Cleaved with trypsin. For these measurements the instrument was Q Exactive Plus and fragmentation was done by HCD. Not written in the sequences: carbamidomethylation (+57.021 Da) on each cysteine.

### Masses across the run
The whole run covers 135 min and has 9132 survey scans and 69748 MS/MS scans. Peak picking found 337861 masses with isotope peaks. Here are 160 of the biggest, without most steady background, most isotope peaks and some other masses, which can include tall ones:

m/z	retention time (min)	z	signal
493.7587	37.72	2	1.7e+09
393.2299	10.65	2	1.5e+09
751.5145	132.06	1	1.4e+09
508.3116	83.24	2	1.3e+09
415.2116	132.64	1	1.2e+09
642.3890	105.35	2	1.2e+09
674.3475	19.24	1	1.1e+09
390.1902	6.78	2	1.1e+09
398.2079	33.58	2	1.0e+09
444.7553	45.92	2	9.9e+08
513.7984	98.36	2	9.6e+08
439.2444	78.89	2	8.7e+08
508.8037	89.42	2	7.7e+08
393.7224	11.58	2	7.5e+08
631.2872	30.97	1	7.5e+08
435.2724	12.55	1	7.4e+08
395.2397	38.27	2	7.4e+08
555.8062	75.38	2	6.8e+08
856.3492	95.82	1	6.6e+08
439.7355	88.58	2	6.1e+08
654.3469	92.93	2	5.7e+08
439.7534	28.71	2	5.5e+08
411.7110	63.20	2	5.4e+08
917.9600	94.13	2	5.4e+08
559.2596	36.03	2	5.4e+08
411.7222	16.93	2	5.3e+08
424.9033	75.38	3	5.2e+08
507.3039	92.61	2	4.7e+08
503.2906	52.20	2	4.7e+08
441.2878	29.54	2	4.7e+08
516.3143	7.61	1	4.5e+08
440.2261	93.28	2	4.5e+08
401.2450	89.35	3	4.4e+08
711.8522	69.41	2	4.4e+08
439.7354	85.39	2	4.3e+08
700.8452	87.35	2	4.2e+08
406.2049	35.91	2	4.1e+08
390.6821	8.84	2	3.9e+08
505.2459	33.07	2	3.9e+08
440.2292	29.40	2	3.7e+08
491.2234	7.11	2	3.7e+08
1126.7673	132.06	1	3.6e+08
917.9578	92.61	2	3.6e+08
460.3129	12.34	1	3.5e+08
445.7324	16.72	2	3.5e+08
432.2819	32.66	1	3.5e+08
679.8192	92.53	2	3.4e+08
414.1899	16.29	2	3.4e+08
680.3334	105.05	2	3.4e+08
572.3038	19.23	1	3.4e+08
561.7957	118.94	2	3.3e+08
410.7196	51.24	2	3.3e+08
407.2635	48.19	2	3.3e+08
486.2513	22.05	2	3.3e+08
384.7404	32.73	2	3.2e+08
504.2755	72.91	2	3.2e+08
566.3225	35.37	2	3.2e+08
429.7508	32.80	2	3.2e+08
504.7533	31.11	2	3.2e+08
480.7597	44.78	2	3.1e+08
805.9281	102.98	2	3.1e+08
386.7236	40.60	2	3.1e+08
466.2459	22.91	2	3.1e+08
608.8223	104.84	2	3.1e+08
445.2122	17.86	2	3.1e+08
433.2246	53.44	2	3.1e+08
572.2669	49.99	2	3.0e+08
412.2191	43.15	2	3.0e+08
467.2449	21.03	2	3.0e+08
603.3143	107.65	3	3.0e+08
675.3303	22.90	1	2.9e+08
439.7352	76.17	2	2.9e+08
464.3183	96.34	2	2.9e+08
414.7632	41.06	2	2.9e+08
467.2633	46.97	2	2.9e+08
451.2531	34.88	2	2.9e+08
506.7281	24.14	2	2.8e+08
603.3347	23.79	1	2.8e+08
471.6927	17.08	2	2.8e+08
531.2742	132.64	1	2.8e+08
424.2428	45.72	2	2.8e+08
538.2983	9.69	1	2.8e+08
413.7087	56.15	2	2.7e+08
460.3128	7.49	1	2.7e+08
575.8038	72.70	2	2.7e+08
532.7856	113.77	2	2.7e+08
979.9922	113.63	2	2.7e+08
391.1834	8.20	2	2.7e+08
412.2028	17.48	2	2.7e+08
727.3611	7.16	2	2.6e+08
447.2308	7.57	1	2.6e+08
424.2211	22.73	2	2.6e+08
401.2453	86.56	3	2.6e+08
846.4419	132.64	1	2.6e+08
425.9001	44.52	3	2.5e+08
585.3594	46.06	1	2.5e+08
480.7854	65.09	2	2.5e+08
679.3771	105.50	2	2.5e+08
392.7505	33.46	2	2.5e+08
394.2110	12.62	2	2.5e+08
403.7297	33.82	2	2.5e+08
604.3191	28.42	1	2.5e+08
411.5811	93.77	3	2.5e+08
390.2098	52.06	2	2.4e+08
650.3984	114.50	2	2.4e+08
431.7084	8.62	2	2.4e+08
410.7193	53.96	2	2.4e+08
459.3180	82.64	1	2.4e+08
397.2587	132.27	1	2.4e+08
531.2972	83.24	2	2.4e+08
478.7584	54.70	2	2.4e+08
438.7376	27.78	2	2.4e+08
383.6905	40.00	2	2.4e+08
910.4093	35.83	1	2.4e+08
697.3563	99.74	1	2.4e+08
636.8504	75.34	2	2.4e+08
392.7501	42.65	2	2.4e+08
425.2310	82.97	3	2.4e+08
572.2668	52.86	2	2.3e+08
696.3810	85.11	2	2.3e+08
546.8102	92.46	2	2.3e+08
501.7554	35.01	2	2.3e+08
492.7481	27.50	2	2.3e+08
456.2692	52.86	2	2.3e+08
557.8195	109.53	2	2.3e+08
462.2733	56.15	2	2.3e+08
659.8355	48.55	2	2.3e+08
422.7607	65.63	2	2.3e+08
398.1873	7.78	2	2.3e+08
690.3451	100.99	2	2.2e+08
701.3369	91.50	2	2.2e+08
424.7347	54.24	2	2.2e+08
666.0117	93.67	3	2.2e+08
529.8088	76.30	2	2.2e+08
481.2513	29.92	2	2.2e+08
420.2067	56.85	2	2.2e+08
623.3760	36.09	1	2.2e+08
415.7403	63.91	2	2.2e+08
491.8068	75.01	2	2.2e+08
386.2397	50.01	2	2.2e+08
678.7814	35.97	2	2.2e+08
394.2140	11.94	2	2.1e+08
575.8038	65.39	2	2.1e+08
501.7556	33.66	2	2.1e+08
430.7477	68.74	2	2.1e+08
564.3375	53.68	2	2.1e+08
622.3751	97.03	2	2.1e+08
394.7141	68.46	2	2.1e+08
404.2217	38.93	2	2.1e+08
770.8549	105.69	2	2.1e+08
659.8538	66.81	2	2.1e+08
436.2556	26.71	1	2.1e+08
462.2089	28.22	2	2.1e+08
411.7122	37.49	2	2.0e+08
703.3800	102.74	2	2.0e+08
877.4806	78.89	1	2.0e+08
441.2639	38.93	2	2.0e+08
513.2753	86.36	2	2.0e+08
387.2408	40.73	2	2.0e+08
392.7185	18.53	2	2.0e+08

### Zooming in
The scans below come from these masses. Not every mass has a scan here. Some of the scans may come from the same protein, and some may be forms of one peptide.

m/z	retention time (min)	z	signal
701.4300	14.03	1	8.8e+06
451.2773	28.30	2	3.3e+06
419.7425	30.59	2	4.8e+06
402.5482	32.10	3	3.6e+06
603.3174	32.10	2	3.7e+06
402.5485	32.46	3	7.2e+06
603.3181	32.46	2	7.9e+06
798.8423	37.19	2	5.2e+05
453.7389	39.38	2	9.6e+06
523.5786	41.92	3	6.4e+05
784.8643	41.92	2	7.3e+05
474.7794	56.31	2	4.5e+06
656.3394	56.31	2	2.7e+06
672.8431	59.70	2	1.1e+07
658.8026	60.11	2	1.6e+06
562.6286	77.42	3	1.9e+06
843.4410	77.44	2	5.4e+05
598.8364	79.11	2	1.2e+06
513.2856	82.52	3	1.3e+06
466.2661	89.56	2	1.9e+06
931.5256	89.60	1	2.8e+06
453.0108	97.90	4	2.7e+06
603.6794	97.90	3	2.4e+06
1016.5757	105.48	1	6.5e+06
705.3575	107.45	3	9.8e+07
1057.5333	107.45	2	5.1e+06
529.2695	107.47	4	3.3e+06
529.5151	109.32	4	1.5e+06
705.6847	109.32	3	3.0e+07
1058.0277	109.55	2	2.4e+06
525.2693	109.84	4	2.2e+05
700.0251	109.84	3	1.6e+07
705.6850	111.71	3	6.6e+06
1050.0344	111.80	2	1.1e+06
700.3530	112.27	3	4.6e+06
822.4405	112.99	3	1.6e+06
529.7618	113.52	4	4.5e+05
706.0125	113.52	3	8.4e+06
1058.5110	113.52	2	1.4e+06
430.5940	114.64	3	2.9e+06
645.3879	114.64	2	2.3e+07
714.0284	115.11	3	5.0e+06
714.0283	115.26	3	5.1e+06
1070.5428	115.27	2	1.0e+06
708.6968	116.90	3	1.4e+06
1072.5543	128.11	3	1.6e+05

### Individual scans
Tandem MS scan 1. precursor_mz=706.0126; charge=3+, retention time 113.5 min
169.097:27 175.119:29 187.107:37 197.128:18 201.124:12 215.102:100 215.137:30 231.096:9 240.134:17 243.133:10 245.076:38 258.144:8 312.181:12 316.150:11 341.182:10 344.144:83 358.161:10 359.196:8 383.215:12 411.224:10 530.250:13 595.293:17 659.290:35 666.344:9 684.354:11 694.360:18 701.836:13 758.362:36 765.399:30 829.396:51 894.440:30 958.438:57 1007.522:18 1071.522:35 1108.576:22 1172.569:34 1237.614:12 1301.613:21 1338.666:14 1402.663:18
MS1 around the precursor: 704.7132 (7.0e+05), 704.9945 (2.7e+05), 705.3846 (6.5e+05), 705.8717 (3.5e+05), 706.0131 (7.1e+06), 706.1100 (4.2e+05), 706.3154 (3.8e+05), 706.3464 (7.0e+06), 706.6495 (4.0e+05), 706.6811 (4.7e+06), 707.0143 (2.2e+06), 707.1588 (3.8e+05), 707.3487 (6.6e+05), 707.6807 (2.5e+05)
Marked peaks: y1 at 175.119; y3 at 383.215; y4 at 530.250; y5 at 659.290; y6 at 758.362; y7 at 829.396; y8 at 958.438; y9 at 1071.522; y10 at 1172.569; y11 at 1301.613; y12 at 1402.663; y12++ at 701.836; b2 at 215.102; b3 at 344.144; y5-CH4SO at 595.293; y6-CH4SO at 694.360; y7-CH4SO at 765.399; y8-CH4SO at 894.440; y9-CH4SO at 1007.522; y10-CH4SO at 1108.576; y11-CH4SO at 1237.614; y12-CH4SO at 1338.666; a2 at 187.107; a3 at 316.150; int(LT-H2O) at 197.128; int(SL) at 201.124; int(LT) at 215.137; int(TE) at 231.096; int(IGS-H2O) at 240.134; int(Q[Deamidated]I) at 243.133; int(N[Deamidated]Q[Deamidated]) at 245.076; int(IGS) at 258.144; int(N[Deamidated]Q[Deamidated]I) at 358.161
Match: VN[Deamidated]Q[Deamidated]IGSLTETLEAVEM[Oxidation]AHR, 0.98

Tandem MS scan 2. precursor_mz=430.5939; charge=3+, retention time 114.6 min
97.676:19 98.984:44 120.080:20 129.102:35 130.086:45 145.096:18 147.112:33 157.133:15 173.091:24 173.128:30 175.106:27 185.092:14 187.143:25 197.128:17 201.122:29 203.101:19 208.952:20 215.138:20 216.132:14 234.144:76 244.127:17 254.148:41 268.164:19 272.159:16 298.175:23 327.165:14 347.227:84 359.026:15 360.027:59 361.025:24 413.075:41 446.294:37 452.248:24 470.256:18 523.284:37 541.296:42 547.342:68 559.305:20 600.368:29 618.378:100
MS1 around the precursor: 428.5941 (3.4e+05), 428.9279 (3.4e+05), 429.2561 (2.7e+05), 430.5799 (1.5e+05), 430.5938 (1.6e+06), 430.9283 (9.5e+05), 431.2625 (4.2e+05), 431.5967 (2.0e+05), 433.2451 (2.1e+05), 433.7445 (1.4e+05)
Marked peaks: y1 at 147.112; y2 at 234.144; y3 at 347.227; y4 at 446.294; y5 at 547.342; y6 at 618.378; b2 at 203.101; b6 at 559.305; y1-H2O at 129.102; y1-NH3 at 130.086; y2-H2O at 216.132; y4-NH3++ at 215.138; y6-H2O at 600.368; b2-H2O at 185.092; b3-H2O at 298.175; b5-H2O at 470.256; b6-H2O at 541.296; a2 at 175.106; int(TA-CO) at 145.096; int(TA) at 173.091; int(TV-CO) at 173.128; int(TV) at 201.122; int(TAA) at 244.127; int(ATV-H2O) at 254.148; int(ATV) at 272.159
Match: TTLTAAIATVLSK, 0.99

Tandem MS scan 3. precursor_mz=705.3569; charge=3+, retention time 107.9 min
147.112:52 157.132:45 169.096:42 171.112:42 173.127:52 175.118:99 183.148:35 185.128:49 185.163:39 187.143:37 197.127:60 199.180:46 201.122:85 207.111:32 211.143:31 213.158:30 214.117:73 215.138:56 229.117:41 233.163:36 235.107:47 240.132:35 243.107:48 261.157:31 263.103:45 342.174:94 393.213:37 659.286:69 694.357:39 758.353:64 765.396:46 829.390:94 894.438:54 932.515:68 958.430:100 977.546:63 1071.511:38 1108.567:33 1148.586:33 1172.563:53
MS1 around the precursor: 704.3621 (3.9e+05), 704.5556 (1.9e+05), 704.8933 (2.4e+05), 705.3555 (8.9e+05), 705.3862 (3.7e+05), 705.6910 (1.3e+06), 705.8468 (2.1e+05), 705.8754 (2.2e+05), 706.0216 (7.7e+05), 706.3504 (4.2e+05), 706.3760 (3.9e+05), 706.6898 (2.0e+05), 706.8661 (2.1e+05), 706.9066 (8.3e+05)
Relative to scan 1, the neutral mass is about 1.97 Da lighter. Shared peaks include that scan's y1, y5, y6, y7, y8, y9 and y10. Shifted by that mass: scan 1's b3 to 342.174.
Marked peaks: y1 at 175.118; y5 at 659.286; y6 at 758.353; y7 at 829.390; y8 at 958.430; y9 at 1071.511; y10 at 1172.563; b2 at 214.117; b3 at 342.174; y6-CH4SO at 694.357; y7-CH4SO at 765.396; y8-CH4SO at 894.438; y10-CH4SO at 1108.567
Match: VNQIGSLTETLEAVEM[Oxidation]AHR, 0.98

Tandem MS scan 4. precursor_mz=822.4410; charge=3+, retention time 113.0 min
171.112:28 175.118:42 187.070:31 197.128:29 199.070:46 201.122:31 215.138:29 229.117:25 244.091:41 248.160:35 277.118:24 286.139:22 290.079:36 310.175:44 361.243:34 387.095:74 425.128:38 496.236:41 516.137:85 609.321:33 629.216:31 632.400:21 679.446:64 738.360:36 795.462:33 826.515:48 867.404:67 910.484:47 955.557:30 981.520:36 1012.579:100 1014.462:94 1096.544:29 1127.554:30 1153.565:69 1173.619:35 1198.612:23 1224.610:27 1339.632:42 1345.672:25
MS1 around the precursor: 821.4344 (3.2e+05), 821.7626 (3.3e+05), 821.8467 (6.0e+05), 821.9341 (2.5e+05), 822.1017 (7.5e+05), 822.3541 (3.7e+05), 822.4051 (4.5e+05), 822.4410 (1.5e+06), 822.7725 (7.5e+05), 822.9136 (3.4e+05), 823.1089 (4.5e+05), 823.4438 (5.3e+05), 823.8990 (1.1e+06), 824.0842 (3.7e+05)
Marked peaks: y2 at 248.160; y3 at 361.243; y6 at 632.400; y7 at 795.462; y8 at 910.484; y9 at 981.520; y10 at 1096.544; y11 at 1153.565; y12 at 1224.610; y13 at 1339.632; b7 at 679.446; b8 at 826.515; b9 at 955.557; b10 at 1012.579; int(N[Deamidated]AG) at 244.091; int(GIN[Deamidated]) at 286.139
Match: AGLKPVLFEGIN[Deamidated]AGDADYSAIITK via the M+1 peak, 0.80; else AGLKPVLFEGINAGDADYSAIITK via the M+2 peak, 0.05

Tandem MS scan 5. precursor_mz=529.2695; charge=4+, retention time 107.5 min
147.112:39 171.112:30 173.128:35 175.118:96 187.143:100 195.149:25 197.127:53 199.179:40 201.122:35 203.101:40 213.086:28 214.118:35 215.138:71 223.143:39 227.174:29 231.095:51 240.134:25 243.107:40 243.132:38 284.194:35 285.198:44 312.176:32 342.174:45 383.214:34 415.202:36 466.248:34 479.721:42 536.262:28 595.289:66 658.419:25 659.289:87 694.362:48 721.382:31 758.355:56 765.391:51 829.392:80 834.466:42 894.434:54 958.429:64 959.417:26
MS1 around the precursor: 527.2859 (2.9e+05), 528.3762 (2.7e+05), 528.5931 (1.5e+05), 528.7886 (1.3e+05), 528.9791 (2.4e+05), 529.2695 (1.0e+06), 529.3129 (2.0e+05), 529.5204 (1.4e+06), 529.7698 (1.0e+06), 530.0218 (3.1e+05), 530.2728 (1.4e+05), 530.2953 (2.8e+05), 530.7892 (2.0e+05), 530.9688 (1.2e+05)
Same neutral mass as scan 3, in a different charge state and at about the same time. The peaks in common include that scan's b2, b3, y1, y5, y6, y7 and y8.
Marked peaks: y1 at 175.118; y2 at 312.176; y3 at 383.214; y5 at 659.289; y6 at 758.355; y7 at 829.392; y7++ at 415.202; y8 at 958.429; y8++ at 479.721; y9++ at 536.262; b2 at 214.118; b3 at 342.174; y4-CH4SO at 466.248; y5-CH4SO at 595.289; y6-CH4SO at 694.362; y7-CH4SO at 765.391; y8-CH4SO at 894.434
Match: VNQIGSLTETLEAVEM[Oxidation]AHR, 0.99

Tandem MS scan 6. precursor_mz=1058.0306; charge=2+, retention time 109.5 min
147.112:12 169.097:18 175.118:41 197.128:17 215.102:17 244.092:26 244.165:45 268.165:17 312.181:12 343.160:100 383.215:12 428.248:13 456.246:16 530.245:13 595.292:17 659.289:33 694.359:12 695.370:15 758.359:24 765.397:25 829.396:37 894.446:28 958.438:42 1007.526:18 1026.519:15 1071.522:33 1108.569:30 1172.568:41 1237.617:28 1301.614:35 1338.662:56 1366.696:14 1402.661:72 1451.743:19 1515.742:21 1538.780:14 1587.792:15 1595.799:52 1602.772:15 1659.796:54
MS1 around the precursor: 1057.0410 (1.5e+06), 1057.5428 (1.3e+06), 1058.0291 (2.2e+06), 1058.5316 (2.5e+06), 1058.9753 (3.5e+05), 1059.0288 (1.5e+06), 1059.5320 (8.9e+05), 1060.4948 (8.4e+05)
Against scan 1, the neutral mass is about 0.97 Da lighter. The peaks in common include scan 1's y5, y6, y7, y8, y9, y10, y11 and y12.
Marked peaks: y1 at 175.118; y2 at 312.181; y3 at 383.215; y4 at 530.245; y5 at 659.289; y6 at 758.359; y7 at 829.396; y8 at 958.438; y9 at 1071.522; y10 at 1172.568; y11 at 1301.614; y12 at 1402.661; y13 at 1515.742; y14 at 1602.772; y15 at 1659.796; b2 at 215.102; b3 at 343.160; b4 at 456.246; y5-CH4SO at 595.292; y6-CH4SO at 694.359; y7-CH4SO at 765.397; y8-CH4SO at 894.446; y9-CH4SO at 1007.526; y10-CH4SO at 1108.569; y11-CH4SO at 1237.617; y12-CH4SO at 1338.662; y13-CH4SO at 1451.743; y14-CH4SO at 1538.780; y15-CH4SO at 1595.799; b7-H2O at 695.370; a4 at 428.248; int(N[Deamidated]Q) at 244.092
Match: VN[Deamidated]QIGSLTETLEAVEM[Oxidation]AHR, 0.85

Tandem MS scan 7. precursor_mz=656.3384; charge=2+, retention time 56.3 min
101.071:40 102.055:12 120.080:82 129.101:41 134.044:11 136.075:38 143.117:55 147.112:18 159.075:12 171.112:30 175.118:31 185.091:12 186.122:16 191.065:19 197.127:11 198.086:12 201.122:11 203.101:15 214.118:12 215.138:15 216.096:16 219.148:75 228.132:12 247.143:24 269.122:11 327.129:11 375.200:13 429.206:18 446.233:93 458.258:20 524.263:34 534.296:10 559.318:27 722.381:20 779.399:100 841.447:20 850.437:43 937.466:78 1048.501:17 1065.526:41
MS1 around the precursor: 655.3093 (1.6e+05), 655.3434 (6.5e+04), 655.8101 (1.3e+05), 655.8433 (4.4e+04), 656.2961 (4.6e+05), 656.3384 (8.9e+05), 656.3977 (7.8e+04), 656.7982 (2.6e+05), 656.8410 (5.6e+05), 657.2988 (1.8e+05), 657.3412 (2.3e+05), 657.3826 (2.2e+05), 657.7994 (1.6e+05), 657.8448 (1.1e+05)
Marked peaks: y1 at 175.118; y4 at 446.233; y5 at 559.318; y6 at 722.381; y7 at 779.399; y8 at 850.437; y9 at 937.466; y10 at 1065.526; b2 at 247.143; b3 at 375.200; y4-NH3 at 429.206; y10-NH3 at 1048.501; y10-H2O++ at 524.263; a2 at 219.148; int(SA) at 159.075; int(PS) at 185.091; int(QS-H2O) at 198.086; int(QS) at 216.096; int(VQ) at 228.132; Q immonium at 101.071; F immonium at 120.080; Y immonium at 136.075
Match: FVQSAGYIPSSR, 0.99

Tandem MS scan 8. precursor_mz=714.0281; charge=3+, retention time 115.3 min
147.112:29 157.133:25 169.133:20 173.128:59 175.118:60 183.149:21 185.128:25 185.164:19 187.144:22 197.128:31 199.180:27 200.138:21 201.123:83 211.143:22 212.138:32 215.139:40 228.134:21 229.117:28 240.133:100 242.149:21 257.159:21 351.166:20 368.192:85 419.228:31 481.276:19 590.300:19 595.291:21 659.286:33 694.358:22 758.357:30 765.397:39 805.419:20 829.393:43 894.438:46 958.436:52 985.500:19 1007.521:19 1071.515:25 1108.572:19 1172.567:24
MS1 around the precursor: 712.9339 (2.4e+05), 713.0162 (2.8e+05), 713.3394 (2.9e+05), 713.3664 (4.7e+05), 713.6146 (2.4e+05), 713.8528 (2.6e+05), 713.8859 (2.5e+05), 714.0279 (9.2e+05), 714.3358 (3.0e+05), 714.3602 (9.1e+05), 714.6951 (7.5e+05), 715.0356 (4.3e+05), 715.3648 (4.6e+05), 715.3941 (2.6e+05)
Against scan 5, the neutral mass is about 26.01 Da heavier. Recurring here: scan 5's y1, y5, y6, y7 and y8. Shifted by that mass: scan 5's b2 to 240.133, b3 to 368.192.
Marked peaks: y1 at 175.118; y5 at 659.286; y6 at 758.357; y7 at 829.393; y8 at 958.436; y9 at 1071.515; y10 at 1172.567; b2 at 240.133; b3 at 368.192; b4 at 481.276; y5-CH4SO at 595.291; y6-CH4SO at 694.358; y7-CH4SO at 765.397; y8-CH4SO at 894.438; y9-CH4SO at 1007.521; y10-CH4SO at 1108.572; b3-NH3 at 351.166; a2 at 212.138
Match: [Delta:H(2)C(2)]-VNQIGSLTETLEAVEM[Oxidation]AHR, 0.85

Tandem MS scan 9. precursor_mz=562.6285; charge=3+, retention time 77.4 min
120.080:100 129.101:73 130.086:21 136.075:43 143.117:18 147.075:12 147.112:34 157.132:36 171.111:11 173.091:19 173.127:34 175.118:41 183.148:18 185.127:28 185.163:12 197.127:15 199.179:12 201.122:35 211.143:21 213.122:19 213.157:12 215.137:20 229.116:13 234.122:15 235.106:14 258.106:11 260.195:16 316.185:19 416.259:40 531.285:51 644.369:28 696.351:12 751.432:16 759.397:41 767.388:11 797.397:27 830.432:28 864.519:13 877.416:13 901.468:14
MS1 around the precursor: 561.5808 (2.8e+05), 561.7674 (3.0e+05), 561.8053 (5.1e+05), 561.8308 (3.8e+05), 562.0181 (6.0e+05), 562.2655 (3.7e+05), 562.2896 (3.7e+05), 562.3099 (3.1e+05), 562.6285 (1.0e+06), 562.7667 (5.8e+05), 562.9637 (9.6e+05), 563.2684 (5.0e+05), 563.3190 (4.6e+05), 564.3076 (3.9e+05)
Marked peaks: y1 at 175.118; y4 at 416.259; y5 at 531.285; y6 at 644.369; y7 at 759.397; y8 at 830.432; y9 at 901.468; b2-NH3 at 213.122; b7-H2O at 767.388; int(AAD) at 258.106
Match: TKEPDLTAADLDAAVR, 0.90

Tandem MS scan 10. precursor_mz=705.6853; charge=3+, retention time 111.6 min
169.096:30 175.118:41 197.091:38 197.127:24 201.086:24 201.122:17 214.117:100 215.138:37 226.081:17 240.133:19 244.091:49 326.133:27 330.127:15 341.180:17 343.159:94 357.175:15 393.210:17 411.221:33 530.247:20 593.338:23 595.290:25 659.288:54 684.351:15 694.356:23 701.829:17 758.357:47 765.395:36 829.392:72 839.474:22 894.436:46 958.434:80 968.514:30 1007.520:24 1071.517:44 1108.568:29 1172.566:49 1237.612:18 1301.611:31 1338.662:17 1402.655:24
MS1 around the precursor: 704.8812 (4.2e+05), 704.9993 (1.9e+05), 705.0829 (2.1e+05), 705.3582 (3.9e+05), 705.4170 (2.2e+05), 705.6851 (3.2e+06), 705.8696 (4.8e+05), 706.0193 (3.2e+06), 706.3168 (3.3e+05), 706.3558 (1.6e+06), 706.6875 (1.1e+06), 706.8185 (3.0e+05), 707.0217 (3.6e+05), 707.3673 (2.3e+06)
The same neutral mass as scan 6, at another charge, but 2 min later. A modification may sit on another residue here, which would move the fragments between the two sites. The peaks in common include that scan's y5, y6, y7, y8, y9, y10, y11 and y12.
Marked peaks: y1 at 175.118; y4 at 530.247; y5 at 659.288; y6 at 758.357; y7 at 829.392; y8 at 958.434; y9 at 1071.517; y10 at 1172.566; y11 at 1301.611; y12 at 1402.655; y12++ at 701.829; b2 at 214.117; b3 at 343.159; y5-CH4SO at 595.290; y6-CH4SO at 694.356; y7-CH4SO at 765.395; y8-CH4SO at 894.436; y9-CH4SO at 1007.520; y10-CH4SO at 1108.568; y11-CH4SO at 1237.612; y12-CH4SO at 1338.662; b2-NH3 at 197.091; b3-NH3 at 326.133; parent-CH4SO+++ at 684.351; int(LT-H2O) at 197.127; int(EA) at 201.086; int(SL) at 201.122; int(LT) at 215.138; int(NQ[Deamidated]) at 244.091; int(NQ[Deamidated]I) at 357.175
Match: VNQ[Deamidated]IGSLTETLEAVEM[Oxidation]AHR, 0.98

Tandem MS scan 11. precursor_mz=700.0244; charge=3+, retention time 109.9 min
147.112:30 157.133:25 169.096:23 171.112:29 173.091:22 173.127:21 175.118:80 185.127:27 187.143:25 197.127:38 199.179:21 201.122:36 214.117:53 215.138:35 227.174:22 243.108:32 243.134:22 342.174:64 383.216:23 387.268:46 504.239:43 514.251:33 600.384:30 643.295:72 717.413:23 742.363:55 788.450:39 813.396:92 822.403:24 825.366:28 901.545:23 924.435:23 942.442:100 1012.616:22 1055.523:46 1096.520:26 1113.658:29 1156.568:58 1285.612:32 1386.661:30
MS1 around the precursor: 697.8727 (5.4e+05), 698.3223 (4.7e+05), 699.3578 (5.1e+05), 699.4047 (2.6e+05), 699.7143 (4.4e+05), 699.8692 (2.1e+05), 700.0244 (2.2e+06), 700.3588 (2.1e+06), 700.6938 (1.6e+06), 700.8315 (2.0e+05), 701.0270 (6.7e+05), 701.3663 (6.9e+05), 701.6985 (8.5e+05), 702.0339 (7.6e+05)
Against scan 3, this peptide measures about 16.00 Da lighter. Recurring here: scan 3's b2, b3 and y1. Moved by the same mass: scan 3's y5 to 643.295, y6 to 742.363, y7 to 813.396, y8 to 942.442, y9 to 1055.523.
Marked peaks: y1 at 175.118; y3 at 383.216; y4 at 514.251; y5 at 643.295; y6 at 742.363; y7 at 813.396; y8 at 942.442; y9 at 1055.523; y10 at 1156.568; y11 at 1285.612; y12 at 1386.661; y15++ at 822.403; b2 at 214.117; b3 at 342.174; y8-H2O at 924.435; int(IG) at 171.112; int(SL-CO) at 173.127; int(LT-CO) at 187.143; int(LT-H2O) at 197.127; int(SL) at 201.122; int(LT) at 215.138; int(NQ) at 243.108; int(LE) at 243.134
Match: VNQIGSLTETLEAVEMAHR, 0.99

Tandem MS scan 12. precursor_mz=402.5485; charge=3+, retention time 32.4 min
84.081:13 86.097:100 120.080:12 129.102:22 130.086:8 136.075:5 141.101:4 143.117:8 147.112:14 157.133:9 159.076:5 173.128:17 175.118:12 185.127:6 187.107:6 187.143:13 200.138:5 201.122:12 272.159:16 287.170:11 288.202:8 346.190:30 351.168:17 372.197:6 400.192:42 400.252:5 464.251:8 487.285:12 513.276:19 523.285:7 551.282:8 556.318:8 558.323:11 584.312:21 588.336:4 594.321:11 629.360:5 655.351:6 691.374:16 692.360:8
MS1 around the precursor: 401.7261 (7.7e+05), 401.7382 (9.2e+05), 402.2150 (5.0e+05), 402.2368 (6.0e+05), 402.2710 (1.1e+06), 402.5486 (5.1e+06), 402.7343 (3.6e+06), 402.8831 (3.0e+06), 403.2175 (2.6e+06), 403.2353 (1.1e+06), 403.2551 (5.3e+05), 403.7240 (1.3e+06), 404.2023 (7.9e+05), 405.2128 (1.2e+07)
Marked peaks: y1 at 147.112; y3 at 351.168; y4 at 464.251; y5 at 551.282; b3 at 400.192; b4 at 513.276; b5 at 584.312; b6 at 655.351; y1-H2O at 129.102; y1-NH3 at 130.086; y3-CH4SO at 287.170; y4-CH4SO at 400.252; y5-CH4SO at 487.285; y6-CH4SO at 558.323; y7-CH4SO at 629.360; a3 at 372.197; a5 at 556.318; int(LA-CO) at 157.133; int(AS) at 159.076; int(SI-CO) at 173.128; int(LA) at 185.127; int(SI) at 201.122; int(ASI) at 272.159; K-NH3 immonium at 84.081; L/I immonium at 86.097
Match: RNELAASIGM[Oxidation]K, 0.99

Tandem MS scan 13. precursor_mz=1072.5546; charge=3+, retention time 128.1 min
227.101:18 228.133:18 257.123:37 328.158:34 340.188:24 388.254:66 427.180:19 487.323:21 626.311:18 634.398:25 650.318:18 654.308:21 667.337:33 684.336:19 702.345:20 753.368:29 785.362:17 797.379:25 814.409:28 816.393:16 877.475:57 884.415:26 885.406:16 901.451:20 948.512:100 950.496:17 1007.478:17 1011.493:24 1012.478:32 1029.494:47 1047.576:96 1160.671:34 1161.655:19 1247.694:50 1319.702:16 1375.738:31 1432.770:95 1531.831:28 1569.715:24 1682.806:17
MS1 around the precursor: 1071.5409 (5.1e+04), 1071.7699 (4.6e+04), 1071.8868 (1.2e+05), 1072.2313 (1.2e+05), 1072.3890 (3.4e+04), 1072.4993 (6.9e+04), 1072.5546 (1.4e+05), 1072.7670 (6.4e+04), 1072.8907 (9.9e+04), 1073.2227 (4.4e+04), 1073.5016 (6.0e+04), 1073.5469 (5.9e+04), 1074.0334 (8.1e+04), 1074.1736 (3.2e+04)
Marked peaks: y4 at 388.254; y5 at 487.323; y6 at 634.398; y8 at 877.475; y9 at 948.512; y10 at 1047.576; y11 at 1160.671; y12 at 1247.694; y14 at 1375.738; y15 at 1432.770; y16 at 1531.831; b3 at 257.123; b4 at 328.158; b7 at 667.337; b8 at 814.409; b9 at 901.451; b10 at 1029.494; b16 at 1569.715; b17 at 1682.806; b7-NH3 at 650.318; b8-NH3 at 797.379; b9-NH3 at 884.415; b10-H2O at 1011.493; b10-NH3 at 1012.478; int(PE) at 227.101; int(GGL) at 228.133; int(PEL) at 340.188; int(PDVD) at 427.180; int(PELFSQ) at 702.345
Match: AANAPELFSQPDVDGGLVGGASLVANEFVGIAK via the M+2 peak, 0.99

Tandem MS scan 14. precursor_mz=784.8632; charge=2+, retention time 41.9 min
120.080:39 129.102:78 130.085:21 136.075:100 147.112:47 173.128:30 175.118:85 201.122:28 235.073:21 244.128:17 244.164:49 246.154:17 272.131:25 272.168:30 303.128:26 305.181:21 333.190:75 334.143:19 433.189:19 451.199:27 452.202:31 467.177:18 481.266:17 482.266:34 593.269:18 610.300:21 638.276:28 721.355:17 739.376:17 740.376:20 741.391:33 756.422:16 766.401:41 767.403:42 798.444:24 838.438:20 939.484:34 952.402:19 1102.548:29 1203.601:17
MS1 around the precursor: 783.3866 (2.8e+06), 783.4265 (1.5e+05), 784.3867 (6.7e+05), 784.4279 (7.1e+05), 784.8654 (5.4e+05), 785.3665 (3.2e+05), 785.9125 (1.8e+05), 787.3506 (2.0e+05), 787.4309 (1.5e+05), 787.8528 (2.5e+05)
Marked peaks: y1 at 147.112; y3 at 305.181; y6 at 739.376; y7 at 838.438; y8 at 939.484; y9 at 1102.548; y10 at 1203.601; b4 at 467.177; y1-H2O at 129.102; y1-NH3 at 130.085; y6-H2O at 721.355; Y immonium at 136.075
Match: SDYTYTVYRDGTK, 0.99

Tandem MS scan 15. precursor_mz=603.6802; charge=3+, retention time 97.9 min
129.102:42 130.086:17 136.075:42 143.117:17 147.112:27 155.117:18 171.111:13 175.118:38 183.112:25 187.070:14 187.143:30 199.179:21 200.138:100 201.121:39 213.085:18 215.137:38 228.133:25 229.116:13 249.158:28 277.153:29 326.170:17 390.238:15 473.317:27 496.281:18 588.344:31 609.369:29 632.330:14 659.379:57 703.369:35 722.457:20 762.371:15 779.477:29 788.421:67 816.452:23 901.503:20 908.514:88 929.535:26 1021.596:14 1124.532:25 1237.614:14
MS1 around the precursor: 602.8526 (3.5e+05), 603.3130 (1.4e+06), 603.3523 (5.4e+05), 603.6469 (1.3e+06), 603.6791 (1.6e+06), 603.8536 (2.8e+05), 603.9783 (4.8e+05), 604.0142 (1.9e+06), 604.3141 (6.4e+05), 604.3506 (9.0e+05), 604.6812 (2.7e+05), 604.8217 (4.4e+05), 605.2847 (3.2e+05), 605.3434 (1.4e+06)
Marked peaks: y1 at 175.118; y4 at 473.317; y5 at 588.344; y6 at 659.379; y7 at 788.421; y8 at 901.503; b4 at 496.281; b5 at 609.369; b6 at 722.457; b7 at 779.477; b7++ at 390.238; b8 at 908.514; b9 at 1021.596
Match: LRPELLGEIQ[Deamidated]ADVAKR, 0.99

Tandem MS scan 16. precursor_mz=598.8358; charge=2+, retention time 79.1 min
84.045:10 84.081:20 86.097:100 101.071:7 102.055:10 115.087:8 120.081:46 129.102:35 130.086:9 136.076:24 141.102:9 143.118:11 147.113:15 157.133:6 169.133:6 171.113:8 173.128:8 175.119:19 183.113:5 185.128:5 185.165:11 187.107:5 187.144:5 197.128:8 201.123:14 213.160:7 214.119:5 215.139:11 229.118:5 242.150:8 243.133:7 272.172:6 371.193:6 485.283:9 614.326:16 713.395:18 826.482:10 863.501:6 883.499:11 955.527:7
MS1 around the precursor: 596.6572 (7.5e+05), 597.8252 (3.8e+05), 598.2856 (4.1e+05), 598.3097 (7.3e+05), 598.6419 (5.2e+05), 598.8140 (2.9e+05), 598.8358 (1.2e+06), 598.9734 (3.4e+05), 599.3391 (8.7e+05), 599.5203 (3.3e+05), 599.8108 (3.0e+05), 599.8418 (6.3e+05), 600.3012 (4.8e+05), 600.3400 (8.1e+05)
Marked peaks: y1 at 175.119; y2 at 272.172; y5 at 485.283; y6 at 614.326; y7 at 713.395; y8 at 826.482; y9 at 955.527; b3 at 242.150; b4 at 371.193; a2 at 101.071; int(AAA) at 214.119; E-H2O immonium at 84.045; L/I immonium at 86.097; E immonium at 102.055
Match: AGIELVEAAAPR, 0.99

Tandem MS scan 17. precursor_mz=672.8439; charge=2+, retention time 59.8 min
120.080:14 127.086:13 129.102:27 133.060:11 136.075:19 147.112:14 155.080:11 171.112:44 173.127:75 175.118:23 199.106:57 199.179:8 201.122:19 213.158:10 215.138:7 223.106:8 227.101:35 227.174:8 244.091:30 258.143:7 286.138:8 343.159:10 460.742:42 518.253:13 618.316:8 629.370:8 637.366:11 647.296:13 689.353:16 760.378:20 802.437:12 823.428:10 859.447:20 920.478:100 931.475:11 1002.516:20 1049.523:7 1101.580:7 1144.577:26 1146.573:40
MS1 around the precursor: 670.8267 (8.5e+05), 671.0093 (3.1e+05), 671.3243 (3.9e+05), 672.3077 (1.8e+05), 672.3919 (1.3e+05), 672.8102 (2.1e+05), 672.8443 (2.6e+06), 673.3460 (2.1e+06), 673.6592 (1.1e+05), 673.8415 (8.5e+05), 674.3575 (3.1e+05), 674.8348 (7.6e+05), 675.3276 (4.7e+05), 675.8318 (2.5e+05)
Marked peaks: y1 at 175.118; y6 at 618.316; y7 at 689.353; y8 at 802.437; y9 at 931.475; y10 at 1002.516; y11 at 1101.580; b2 at 244.091; b3 at 343.159
Match: DQVAQ[Deamidated]LAVSGAER, 0.99

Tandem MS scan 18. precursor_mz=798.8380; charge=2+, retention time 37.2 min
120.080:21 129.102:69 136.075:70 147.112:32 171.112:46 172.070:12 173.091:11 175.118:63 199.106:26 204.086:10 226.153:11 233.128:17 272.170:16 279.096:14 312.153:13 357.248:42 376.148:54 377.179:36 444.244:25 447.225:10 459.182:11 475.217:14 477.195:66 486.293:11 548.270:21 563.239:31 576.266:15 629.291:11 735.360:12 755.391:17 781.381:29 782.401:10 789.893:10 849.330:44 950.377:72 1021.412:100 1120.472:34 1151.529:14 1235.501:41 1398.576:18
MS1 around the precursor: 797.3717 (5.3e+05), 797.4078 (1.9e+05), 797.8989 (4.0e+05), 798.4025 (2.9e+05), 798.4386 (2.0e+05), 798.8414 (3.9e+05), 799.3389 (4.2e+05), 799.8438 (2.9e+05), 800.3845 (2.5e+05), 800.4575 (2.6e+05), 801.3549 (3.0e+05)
Marked peaks: y1 at 175.118; y3 at 377.179; y5 at 563.239; y8 at 849.330; y9 at 950.377; y10 at 1021.412; y11 at 1120.472; y12 at 1235.501; y13 at 1398.576; b2 at 199.106; b4 at 477.195; b5 at 576.266; b4-H2O at 459.182; b6-H2O at 629.291; a2 at 171.112; a5 at 548.270; int(GN) at 172.070; int(AT) at 173.091; int(YD) at 279.096; int(PYD) at 376.148; int(PYDV) at 475.217; Y immonium at 136.075
Match: TPYDVATGNDADSDR, 0.90

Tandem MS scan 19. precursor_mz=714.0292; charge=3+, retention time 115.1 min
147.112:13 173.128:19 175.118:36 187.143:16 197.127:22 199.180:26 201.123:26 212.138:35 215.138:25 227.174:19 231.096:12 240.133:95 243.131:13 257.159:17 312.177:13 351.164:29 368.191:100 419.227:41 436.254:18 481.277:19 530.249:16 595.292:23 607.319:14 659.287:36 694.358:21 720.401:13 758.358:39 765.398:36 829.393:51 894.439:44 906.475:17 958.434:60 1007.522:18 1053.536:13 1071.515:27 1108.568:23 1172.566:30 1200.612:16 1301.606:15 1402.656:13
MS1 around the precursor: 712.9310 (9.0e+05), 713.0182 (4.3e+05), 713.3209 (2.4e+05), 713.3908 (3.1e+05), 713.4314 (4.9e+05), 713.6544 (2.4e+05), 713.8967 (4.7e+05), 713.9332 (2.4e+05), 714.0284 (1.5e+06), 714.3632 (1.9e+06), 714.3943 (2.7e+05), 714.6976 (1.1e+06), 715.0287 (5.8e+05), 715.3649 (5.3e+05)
Same precursor as scan 8 and at about the same time. Shared peaks include that scan's b4, y1, y5, y6, y7, y8, y9 and y10.
Marked peaks: y1 at 175.118; y2 at 312.177; y4 at 530.249; y5 at 659.287; y6 at 758.358; y7 at 829.393; y8 at 958.434; y9 at 1071.515; y10 at 1172.566; y11 at 1301.606; y12 at 1402.656; b2 at 240.133; b3 at 368.191; b4 at 481.277; y5-CH4SO at 595.292; y6-CH4SO at 694.358; y7-CH4SO at 765.398; y8-CH4SO at 894.439; y9-CH4SO at 1007.522; y10-CH4SO at 1108.568; b3-NH3 at 351.164; b6-H2O at 607.319; b7-H2O at 720.401; a2 at 212.138; int(SL-CO) at 173.128; int(LT-CO) at 187.143; int(LT-H2O) at 197.127; int(SL) at 201.123; int(LT) at 215.138; int(TE) at 231.096; int(LE) at 243.131
Match: [Delta:H(2)C(2)]-VNQIGSLTETLEAVEM[Oxidation]AHR, 0.85

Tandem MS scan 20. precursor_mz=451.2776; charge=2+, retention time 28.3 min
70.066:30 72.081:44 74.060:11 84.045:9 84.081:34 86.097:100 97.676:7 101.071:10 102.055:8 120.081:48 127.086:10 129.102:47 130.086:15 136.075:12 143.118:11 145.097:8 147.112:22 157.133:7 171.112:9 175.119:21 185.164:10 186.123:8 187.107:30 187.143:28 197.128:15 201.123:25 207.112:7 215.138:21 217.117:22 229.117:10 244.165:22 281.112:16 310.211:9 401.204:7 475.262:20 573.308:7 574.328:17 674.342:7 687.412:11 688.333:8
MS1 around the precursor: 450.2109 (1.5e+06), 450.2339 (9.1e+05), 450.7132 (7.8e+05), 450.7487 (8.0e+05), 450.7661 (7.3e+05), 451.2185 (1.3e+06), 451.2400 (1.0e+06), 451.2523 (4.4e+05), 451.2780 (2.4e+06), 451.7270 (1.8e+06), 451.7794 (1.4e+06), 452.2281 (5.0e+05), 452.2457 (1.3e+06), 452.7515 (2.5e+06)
Marked peaks: y1 at 147.112; y4 at 475.262; y5 at 574.328; y6 at 687.412; b2 at 215.138; y1-H2O at 129.102; y1-NH3 at 130.086; b2-H2O at 197.128; b3-H2O at 310.211; a2 at 187.143; V immonium at 72.081; T immonium at 74.060; K-NH3 immonium at 84.081; L/I immonium at 86.097
Match: ITLVGN[Deamidated]RK, 0.80; else ITLVGNR[Deamidated]K, 0.10

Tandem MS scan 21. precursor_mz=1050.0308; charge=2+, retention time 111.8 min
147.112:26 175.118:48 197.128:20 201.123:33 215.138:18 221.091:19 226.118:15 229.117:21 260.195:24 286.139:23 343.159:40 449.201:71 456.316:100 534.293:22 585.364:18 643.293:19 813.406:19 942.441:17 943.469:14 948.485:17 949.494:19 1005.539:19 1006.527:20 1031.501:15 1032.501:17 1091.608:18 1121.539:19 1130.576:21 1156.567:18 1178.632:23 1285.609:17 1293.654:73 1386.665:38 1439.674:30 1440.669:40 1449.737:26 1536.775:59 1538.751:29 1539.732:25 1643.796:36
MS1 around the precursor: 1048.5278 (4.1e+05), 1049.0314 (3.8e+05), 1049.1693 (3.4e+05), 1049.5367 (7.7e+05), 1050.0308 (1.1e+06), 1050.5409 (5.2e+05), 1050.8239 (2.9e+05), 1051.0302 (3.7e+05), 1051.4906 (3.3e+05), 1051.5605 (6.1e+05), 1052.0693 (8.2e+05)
Relative to scan 11, the neutral mass is about 1.00 Da heavier. The peaks in common include that scan's y1, y5, y7, y8, y10, y11 and y12.
Marked peaks: y1 at 175.118; y5 at 643.293; y7 at 813.406; y8 at 942.441; y10 at 1156.567; y11 at 1285.609; y12 at 1386.665; y15 at 1643.796; b3 at 343.159; b9 at 943.469
Match: VN[Deamidated]QIGSLTETLEAVEMAHR, 0.80; else VNQ[Deamidated]IGSLTETLEAVEMAHR, 0.15

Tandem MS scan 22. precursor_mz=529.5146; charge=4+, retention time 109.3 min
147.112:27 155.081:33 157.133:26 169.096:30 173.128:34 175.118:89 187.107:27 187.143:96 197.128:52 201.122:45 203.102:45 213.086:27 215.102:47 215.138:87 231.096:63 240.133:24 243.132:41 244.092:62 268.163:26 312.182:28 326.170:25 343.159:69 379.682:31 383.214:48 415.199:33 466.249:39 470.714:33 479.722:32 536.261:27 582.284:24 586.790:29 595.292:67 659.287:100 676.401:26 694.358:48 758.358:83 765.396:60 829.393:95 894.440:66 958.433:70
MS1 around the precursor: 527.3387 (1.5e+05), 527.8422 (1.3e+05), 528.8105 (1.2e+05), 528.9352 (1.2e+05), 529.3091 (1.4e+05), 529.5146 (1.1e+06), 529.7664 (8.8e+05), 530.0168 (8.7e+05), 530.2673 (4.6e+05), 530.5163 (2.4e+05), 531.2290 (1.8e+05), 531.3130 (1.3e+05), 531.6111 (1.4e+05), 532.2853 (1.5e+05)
Same neutral mass as scan 10, at another charge, but 2 min earlier. A modification may sit on another residue here, which would move the fragments between the two sites. Recurring here: that scan's b3, y1, y5, y6, y7 and y8.
Marked peaks: y1 at 175.118; y3 at 383.214; y5 at 659.287; y6 at 758.358; y6++ at 379.682; y7 at 829.393; y7++ at 415.199; y8 at 958.433; y8++ at 479.722; y9++ at 536.261; y10++ at 586.790; b2 at 215.102; b3 at 343.159; y4-CH4SO at 466.249; y5-CH4SO at 595.292; y6-CH4SO at 694.358; y7-CH4SO at 765.396; y8-CH4SO at 894.440; y8-H2O++ at 470.714; b6-H2O at 582.284; a2 at 187.107; int(SL-CO) at 173.128; int(LT-CO) at 187.143; int(LT-H2O) at 197.128; int(SL) at 201.122; int(TE-CO) at 203.102; int(TE-H2O) at 213.086; int(LT) at 215.138; int(TE) at 231.096; int(LE) at 243.132; int(N[Deamidated]Q) at 244.092
Match: VN[Deamidated]QIGSLTETLEAVEM[Oxidation]AHR, 0.95

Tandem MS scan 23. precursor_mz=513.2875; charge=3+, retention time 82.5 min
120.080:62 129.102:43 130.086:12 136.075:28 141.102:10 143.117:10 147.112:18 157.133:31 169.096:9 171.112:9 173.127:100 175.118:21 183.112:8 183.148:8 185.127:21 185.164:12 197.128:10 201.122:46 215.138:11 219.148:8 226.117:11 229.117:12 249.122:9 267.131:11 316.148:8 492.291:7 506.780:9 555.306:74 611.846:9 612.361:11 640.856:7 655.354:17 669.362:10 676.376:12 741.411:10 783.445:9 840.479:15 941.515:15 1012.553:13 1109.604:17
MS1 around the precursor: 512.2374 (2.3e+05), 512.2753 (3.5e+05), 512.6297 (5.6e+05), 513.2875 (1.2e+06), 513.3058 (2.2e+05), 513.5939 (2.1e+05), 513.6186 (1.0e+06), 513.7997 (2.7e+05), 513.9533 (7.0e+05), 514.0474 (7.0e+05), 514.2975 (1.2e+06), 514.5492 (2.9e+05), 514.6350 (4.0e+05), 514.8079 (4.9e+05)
Marked peaks: y1 at 175.118; y4 at 492.291; y5 at 655.354; y6 at 783.445; y8 at 941.515; y9 at 1012.553; y9++ at 506.780; y10 at 1109.604; y10++ at 555.306; y11++ at 611.846; y12++ at 669.362; b2 at 201.122; b3 at 316.148; b2-H2O at 183.112; a2 at 173.127; int(PA-CO) at 141.102; int(VA-CO) at 143.117; int(PA) at 169.096; int(VA) at 171.112; int(PAG) at 226.117; int(DL) at 229.117; F immonium at 120.080; Y immonium at 136.075
Match: TVDLPAGTKYVAFR, 0.90

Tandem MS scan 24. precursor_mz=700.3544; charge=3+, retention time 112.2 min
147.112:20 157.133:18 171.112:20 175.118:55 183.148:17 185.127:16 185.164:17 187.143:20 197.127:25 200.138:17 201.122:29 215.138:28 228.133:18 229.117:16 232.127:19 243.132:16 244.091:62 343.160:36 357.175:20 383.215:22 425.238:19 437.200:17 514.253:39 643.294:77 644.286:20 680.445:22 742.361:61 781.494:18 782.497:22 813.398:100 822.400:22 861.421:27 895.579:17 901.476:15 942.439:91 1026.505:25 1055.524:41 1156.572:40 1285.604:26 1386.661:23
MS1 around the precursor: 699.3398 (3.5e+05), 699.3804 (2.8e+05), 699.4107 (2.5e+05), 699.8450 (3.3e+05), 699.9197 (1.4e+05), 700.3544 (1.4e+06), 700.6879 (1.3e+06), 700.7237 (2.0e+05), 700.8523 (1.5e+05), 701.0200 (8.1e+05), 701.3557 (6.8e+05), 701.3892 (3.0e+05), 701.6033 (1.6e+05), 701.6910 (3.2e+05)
Relative to scan 11, the neutral mass is about 0.99 Da heavier. The peaks in common include scan 11's y6, y7, y8, y9, y10, y11, y12 and y15++. Shifted by that mass: scan 11's b3 to 343.160.
Marked peaks: y1 at 175.118; y3 at 383.215; y4 at 514.253; y5 at 643.294; y6 at 742.361; y7 at 813.398; y8 at 942.439; y9 at 1055.524; y10 at 1156.572; y11 at 1285.604; y12 at 1386.661; y15++ at 822.400; b3 at 343.160; b10-H2O at 1026.505; int(IG) at 171.112; int(LT-CO) at 187.143; int(LT-H2O) at 197.127; int(SL) at 201.122; int(LT) at 215.138; int(VE) at 229.117; int(LE) at 243.132; int(N[Deamidated]Q) at 244.091; int(N[Deamidated]QI) at 357.175
Match: VN[Deamidated]QIGSLTETLEAVEMAHR, 0.80; else VNQ[Deamidated]IGSLTETLEAVEMAHR, 0.15

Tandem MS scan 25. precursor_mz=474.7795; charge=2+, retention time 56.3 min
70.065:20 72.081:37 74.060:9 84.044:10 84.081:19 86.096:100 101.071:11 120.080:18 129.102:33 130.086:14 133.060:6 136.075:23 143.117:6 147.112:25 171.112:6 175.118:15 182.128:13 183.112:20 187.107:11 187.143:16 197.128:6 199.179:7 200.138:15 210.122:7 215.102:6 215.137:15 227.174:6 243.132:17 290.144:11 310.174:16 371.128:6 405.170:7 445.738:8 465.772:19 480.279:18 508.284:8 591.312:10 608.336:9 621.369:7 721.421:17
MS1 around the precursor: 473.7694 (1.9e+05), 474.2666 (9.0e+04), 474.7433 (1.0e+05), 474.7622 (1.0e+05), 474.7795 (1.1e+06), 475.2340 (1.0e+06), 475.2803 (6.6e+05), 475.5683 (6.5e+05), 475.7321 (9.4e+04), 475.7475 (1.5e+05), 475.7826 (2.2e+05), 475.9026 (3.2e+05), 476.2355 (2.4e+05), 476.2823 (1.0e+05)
Marked peaks: y1 at 147.112; y2 at 310.174; y4 at 480.279; y5 at 608.336; y6 at 721.421; y1-H2O at 129.102; y1-NH3 at 130.086; y5-NH3 at 591.312; b2-H2O at 210.122; b5-H2O at 508.284; b6-H2O at 621.369; a1 at 101.071; a2 at 200.138; parent-H2O++ at 465.772; int(GL-CO) at 143.117; int(GL) at 171.112; V immonium at 72.081; Q-NH3 immonium at 84.044; K-NH3 immonium at 84.081; L/I immonium at 86.096; Y immonium at 136.075
Match: QVLQGLYK, 0.99

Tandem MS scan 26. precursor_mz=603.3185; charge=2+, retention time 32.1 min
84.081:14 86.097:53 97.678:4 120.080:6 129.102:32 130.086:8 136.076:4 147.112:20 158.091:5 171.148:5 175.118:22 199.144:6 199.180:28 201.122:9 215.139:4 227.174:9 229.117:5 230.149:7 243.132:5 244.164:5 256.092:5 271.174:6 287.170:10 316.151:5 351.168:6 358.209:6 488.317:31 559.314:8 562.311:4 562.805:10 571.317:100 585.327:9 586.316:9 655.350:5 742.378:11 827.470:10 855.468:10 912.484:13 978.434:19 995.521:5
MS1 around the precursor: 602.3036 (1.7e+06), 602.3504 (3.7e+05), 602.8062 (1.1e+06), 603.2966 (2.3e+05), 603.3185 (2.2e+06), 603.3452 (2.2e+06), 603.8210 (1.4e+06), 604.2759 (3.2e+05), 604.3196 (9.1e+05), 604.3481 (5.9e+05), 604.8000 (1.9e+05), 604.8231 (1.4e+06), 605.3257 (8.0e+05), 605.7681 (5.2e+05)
Same neutral mass as scan 12, at another charge and at about the same time. The peaks in common include scan 12's b6, y1 and y3.
Marked peaks: y1 at 147.112; y3 at 351.168; b6 at 655.350; b7 at 742.378; b8 at 855.468; b9 at 912.484; y1-H2O at 129.102; y1-NH3 at 130.086; y2-CH4SO at 230.149; y3-CH4SO at 287.170; b10-CH4SO at 995.521; a8 at 827.470; parent-CH4SO++ at 571.317; K-NH3 immonium at 84.081; L/I immonium at 86.097
Match: RNELAASIGM[Oxidation]K, 0.99

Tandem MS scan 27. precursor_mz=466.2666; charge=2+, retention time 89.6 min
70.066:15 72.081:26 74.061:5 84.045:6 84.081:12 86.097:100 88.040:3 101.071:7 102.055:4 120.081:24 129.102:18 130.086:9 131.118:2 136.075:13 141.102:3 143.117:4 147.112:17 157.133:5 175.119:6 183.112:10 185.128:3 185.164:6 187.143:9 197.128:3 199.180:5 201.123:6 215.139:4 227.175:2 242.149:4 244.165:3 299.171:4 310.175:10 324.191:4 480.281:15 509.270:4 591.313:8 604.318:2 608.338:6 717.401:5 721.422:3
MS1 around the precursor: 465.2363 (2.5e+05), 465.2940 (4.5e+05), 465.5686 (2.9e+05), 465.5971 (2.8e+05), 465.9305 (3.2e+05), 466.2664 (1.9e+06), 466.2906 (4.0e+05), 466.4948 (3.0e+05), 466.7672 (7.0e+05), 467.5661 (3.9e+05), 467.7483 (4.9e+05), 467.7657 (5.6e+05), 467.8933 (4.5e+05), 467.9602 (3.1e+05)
Relative to scan 25, the neutral mass is about 17.03 Da lighter. The peaks in common include scan 25's y1, y2, y4, y5 and y6.
Marked peaks: y1 at 147.112; y2 at 310.175; y4 at 480.281; y5 at 608.338; y6 at 721.422; b3 at 324.191; b5 at 509.270; y1-H2O at 129.102; y1-NH3 at 130.086; y5-NH3 at 591.313; a1 at 84.045; a2 at 183.112; int(LQ) at 242.149; int(LQG) at 299.171; V immonium at 72.081; K-NH3 immonium at 84.081; L/I immonium at 86.097; Q immonium at 101.071; Y immonium at 136.075
Match: [Gln->pyro-Glu]-QVLQGLYK, 0.99

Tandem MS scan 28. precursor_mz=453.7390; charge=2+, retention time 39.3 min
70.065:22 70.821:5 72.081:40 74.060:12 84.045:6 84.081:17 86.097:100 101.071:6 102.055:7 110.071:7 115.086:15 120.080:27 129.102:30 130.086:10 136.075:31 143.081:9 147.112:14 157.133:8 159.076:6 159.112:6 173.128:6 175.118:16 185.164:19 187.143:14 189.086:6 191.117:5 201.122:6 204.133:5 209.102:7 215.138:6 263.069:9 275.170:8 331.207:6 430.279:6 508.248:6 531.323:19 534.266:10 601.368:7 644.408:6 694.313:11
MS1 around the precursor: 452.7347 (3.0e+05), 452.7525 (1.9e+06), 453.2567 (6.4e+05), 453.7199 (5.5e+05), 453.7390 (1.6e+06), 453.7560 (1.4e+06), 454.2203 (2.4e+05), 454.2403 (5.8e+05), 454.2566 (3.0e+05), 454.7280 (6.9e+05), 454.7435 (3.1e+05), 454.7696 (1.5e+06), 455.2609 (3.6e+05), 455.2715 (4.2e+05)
Marked peaks: y1 at 175.118; y3 at 331.207; y4 at 430.279; y5 at 531.323; y6 at 644.408; b2 at 263.069; V immonium at 72.081; T immonium at 74.060; L/I immonium at 86.097
Match: M[Oxidation]DITVVGR, 0.85

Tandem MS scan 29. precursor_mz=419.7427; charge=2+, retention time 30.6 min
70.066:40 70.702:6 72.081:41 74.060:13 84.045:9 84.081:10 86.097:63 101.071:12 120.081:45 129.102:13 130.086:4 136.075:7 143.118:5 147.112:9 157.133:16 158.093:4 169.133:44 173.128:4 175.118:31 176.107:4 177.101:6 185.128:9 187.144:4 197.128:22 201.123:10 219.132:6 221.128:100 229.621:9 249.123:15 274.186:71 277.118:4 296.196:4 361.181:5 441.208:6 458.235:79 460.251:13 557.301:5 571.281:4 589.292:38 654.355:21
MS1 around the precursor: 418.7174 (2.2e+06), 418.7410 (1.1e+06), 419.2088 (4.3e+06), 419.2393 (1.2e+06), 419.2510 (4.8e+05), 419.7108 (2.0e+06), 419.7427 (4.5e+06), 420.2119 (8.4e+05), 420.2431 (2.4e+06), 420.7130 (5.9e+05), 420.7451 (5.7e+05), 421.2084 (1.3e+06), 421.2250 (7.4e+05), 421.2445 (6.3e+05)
Marked peaks: y1 at 175.118; y3 at 361.181; y4 at 458.235; y4++ at 229.621; y5 at 557.301; y6 at 654.355; b2 at 185.128; y1-NH3 at 158.093; y4-NH3 at 441.208; a2 at 157.133; int(PV-CO) at 169.133; int(PV) at 197.128; P immonium at 70.066; V immonium at 72.081; E-H2O immonium at 84.045; L/I immonium at 86.097
Match: LAPVPGER, 0.85

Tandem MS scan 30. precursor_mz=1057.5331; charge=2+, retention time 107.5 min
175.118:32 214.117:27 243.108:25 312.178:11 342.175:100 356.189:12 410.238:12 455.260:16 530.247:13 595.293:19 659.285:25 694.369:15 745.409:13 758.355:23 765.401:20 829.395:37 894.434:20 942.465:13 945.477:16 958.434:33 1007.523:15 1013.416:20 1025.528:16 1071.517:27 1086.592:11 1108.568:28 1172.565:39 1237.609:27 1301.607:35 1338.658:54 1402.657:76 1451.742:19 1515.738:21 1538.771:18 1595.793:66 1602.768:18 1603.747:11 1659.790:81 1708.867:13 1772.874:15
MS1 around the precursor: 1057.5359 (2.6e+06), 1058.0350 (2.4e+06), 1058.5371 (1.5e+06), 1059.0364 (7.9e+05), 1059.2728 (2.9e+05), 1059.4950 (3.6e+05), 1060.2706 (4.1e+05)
The same neutral mass as scan 5, at another charge and at about the same time. The peaks in common include scan 5's b2, b3, y1, y2, y5, y6, y7 and y8.
Marked peaks: y1 at 175.118; y2 at 312.178; y4 at 530.247; y5 at 659.285; y6 at 758.355; y7 at 829.395; y8 at 958.434; y9 at 1071.517; y10 at 1172.565; y11 at 1301.607; y12 at 1402.657; y13 at 1515.738; y14 at 1602.768; y15 at 1659.790; y16 at 1772.874; b2 at 214.117; b3 at 342.175; b4 at 455.260; y5-CH4SO at 595.293; y8-CH4SO at 894.434; y9-CH4SO at 1007.523; y10-CH4SO at 1108.568; y11-CH4SO at 1237.609; y12-CH4SO at 1338.658; y13-CH4SO at 1451.742; y14-CH4SO at 1538.771; y15-CH4SO at 1595.793; y16-CH4SO at 1708.867; y17-NH3++ at 942.465; b10-H2O at 1025.528; int(NQ) at 243.108; int(NQI) at 356.189
Match: VNQIGSLTETLEAVEM[Oxidation]AHR, 0.99

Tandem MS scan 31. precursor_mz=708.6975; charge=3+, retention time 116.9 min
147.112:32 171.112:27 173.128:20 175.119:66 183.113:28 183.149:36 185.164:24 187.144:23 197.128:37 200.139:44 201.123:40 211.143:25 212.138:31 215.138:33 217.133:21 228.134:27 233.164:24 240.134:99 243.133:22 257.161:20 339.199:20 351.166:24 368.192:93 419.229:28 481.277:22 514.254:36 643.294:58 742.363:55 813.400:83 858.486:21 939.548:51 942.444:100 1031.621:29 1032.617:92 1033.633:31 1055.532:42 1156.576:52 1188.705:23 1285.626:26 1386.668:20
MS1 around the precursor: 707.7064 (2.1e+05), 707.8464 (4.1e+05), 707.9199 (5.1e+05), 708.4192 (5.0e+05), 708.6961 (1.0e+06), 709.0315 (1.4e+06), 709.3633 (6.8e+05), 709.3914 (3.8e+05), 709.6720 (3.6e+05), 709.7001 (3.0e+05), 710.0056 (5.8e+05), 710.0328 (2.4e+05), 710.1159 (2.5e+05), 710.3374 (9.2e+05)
Compared with scan 8, this peptide measures about 15.99 Da lighter. Recurring here: scan 8's b2, b3, b4 and y1. Moved by the same mass: scan 8's y5 to 643.294, y6 to 742.363, y7 to 813.400, y8 to 942.444, y9 to 1055.532.
Marked peaks: y1 at 175.119; y4 at 514.254; y5 at 643.294; y6 at 742.363; y7 at 813.400; y8 at 942.444; y9 at 1055.532; y10 at 1156.576; y11 at 1285.626; y12 at 1386.668; b2 at 240.134; b3 at 368.192; b4 at 481.277; b3-NH3 at 351.166; a2 at 212.138; int(IG) at 171.112; int(SL-CO) at 173.128; int(SL-H2O) at 183.113; int(LT-CO) at 187.144; int(LT-H2O) at 197.128; int(SL) at 201.123; int(LT) at 215.138; int(LE) at 243.133
Match: [Delta:H(2)C(2)]-VNQIGSLTETLEAVEMAHR, 0.85

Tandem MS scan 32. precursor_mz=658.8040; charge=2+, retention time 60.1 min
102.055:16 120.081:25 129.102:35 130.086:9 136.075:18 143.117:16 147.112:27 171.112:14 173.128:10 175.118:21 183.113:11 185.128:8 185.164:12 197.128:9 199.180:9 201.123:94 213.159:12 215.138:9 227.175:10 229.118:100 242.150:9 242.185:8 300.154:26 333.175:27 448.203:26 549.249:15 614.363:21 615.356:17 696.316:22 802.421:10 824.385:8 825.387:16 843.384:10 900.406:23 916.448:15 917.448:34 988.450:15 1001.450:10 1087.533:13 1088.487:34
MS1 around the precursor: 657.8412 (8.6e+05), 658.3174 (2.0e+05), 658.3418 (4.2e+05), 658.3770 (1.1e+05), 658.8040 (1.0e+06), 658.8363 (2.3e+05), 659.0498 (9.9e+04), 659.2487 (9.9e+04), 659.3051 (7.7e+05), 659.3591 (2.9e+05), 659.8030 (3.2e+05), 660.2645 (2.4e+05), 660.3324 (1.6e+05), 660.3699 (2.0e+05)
Marked peaks: y1 at 147.112; y3 at 333.175; y4 at 448.203; y5 at 549.249; y6 at 696.316; y7 at 843.384; y8 at 900.406; y9 at 1001.450; y10 at 1088.487; b2 at 229.118; y1-H2O at 129.102; y1-NH3 at 130.086; a2 at 201.123; E immonium at 102.055; F immonium at 120.081
Match: VESTGFFTDGEK, 0.99

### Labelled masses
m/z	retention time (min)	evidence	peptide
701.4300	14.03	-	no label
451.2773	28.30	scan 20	ITLVGN[Deamidated]RK (site uncertain)
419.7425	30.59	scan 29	LAPVPGER
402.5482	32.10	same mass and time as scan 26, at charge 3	RNELAASIGM[Oxidation]K
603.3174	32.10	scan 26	RNELAASIGM[Oxidation]K
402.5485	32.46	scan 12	RNELAASIGM[Oxidation]K
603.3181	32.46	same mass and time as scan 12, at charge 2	RNELAASIGM[Oxidation]K
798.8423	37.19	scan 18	TPYDVATGNDADSDR
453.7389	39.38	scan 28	M[Oxidation]DITVVGR
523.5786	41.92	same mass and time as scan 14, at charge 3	SDYTYTVYRDGTK
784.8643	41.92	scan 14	SDYTYTVYRDGTK
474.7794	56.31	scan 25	QVLQGLYK
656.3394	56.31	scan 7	FVQSAGYIPSSR
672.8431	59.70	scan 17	DQVAQ[Deamidated]LAVSGAER
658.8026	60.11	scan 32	VESTGFFTDGEK
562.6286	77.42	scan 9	TKEPDLTAADLDAAVR
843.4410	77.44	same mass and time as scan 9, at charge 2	TKEPDLTAADLDAAVR
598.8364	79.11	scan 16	AGIELVEAAAPR
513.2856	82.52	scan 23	TVDLPAGTKYVAFR
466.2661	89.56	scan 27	[Gln->pyro-Glu]-QVLQGLYK
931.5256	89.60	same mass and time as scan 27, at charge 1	[Gln->pyro-Glu]-QVLQGLYK
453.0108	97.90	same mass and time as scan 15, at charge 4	LRPELLGEIQ[Deamidated]ADVAKR
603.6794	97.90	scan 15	LRPELLGEIQ[Deamidated]ADVAKR
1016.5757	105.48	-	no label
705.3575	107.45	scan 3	VNQIGSLTETLEAVEM[Oxidation]AHR
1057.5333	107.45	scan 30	VNQIGSLTETLEAVEM[Oxidation]AHR
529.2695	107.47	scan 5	VNQIGSLTETLEAVEM[Oxidation]AHR
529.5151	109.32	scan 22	VN[Deamidated]QIGSLTETLEAVEM[Oxidation]AHR
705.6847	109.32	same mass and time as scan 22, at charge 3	VN[Deamidated]QIGSLTETLEAVEM[Oxidation]AHR
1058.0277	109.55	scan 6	VN[Deamidated]QIGSLTETLEAVEM[Oxidation]AHR
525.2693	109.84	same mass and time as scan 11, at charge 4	VNQIGSLTETLEAVEMAHR
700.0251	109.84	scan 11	VNQIGSLTETLEAVEMAHR
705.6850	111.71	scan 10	VNQ[Deamidated]IGSLTETLEAVEM[Oxidation]AHR
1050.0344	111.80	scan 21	VN[Deamidated]QIGSLTETLEAVEMAHR (site uncertain)
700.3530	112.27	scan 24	VN[Deamidated]QIGSLTETLEAVEMAHR (site uncertain)
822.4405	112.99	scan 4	AGLKPVLFEGIN[Deamidated]AGDADYSAIITK via the M+1 peak (uncertain)
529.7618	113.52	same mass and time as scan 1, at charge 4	VN[Deamidated]Q[Deamidated]IGSLTETLEAVEM[Oxidation]AHR
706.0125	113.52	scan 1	VN[Deamidated]Q[Deamidated]IGSLTETLEAVEM[Oxidation]AHR
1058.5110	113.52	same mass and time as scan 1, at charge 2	VN[Deamidated]Q[Deamidated]IGSLTETLEAVEM[Oxidation]AHR
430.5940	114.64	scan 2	TTLTAAIATVLSK
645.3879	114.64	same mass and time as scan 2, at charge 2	TTLTAAIATVLSK
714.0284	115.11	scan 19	[Delta:H(2)C(2)]-VNQIGSLTETLEAVEM[Oxidation]AHR
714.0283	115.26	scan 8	[Delta:H(2)C(2)]-VNQIGSLTETLEAVEM[Oxidation]AHR
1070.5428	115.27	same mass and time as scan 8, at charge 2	[Delta:H(2)C(2)]-VNQIGSLTETLEAVEM[Oxidation]AHR
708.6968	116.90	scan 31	[Delta:H(2)C(2)]-VNQIGSLTETLEAVEMAHR
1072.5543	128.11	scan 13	AANAPELFSQPDVDGGLVGGASLVANEFVGIAK via the M+2 peak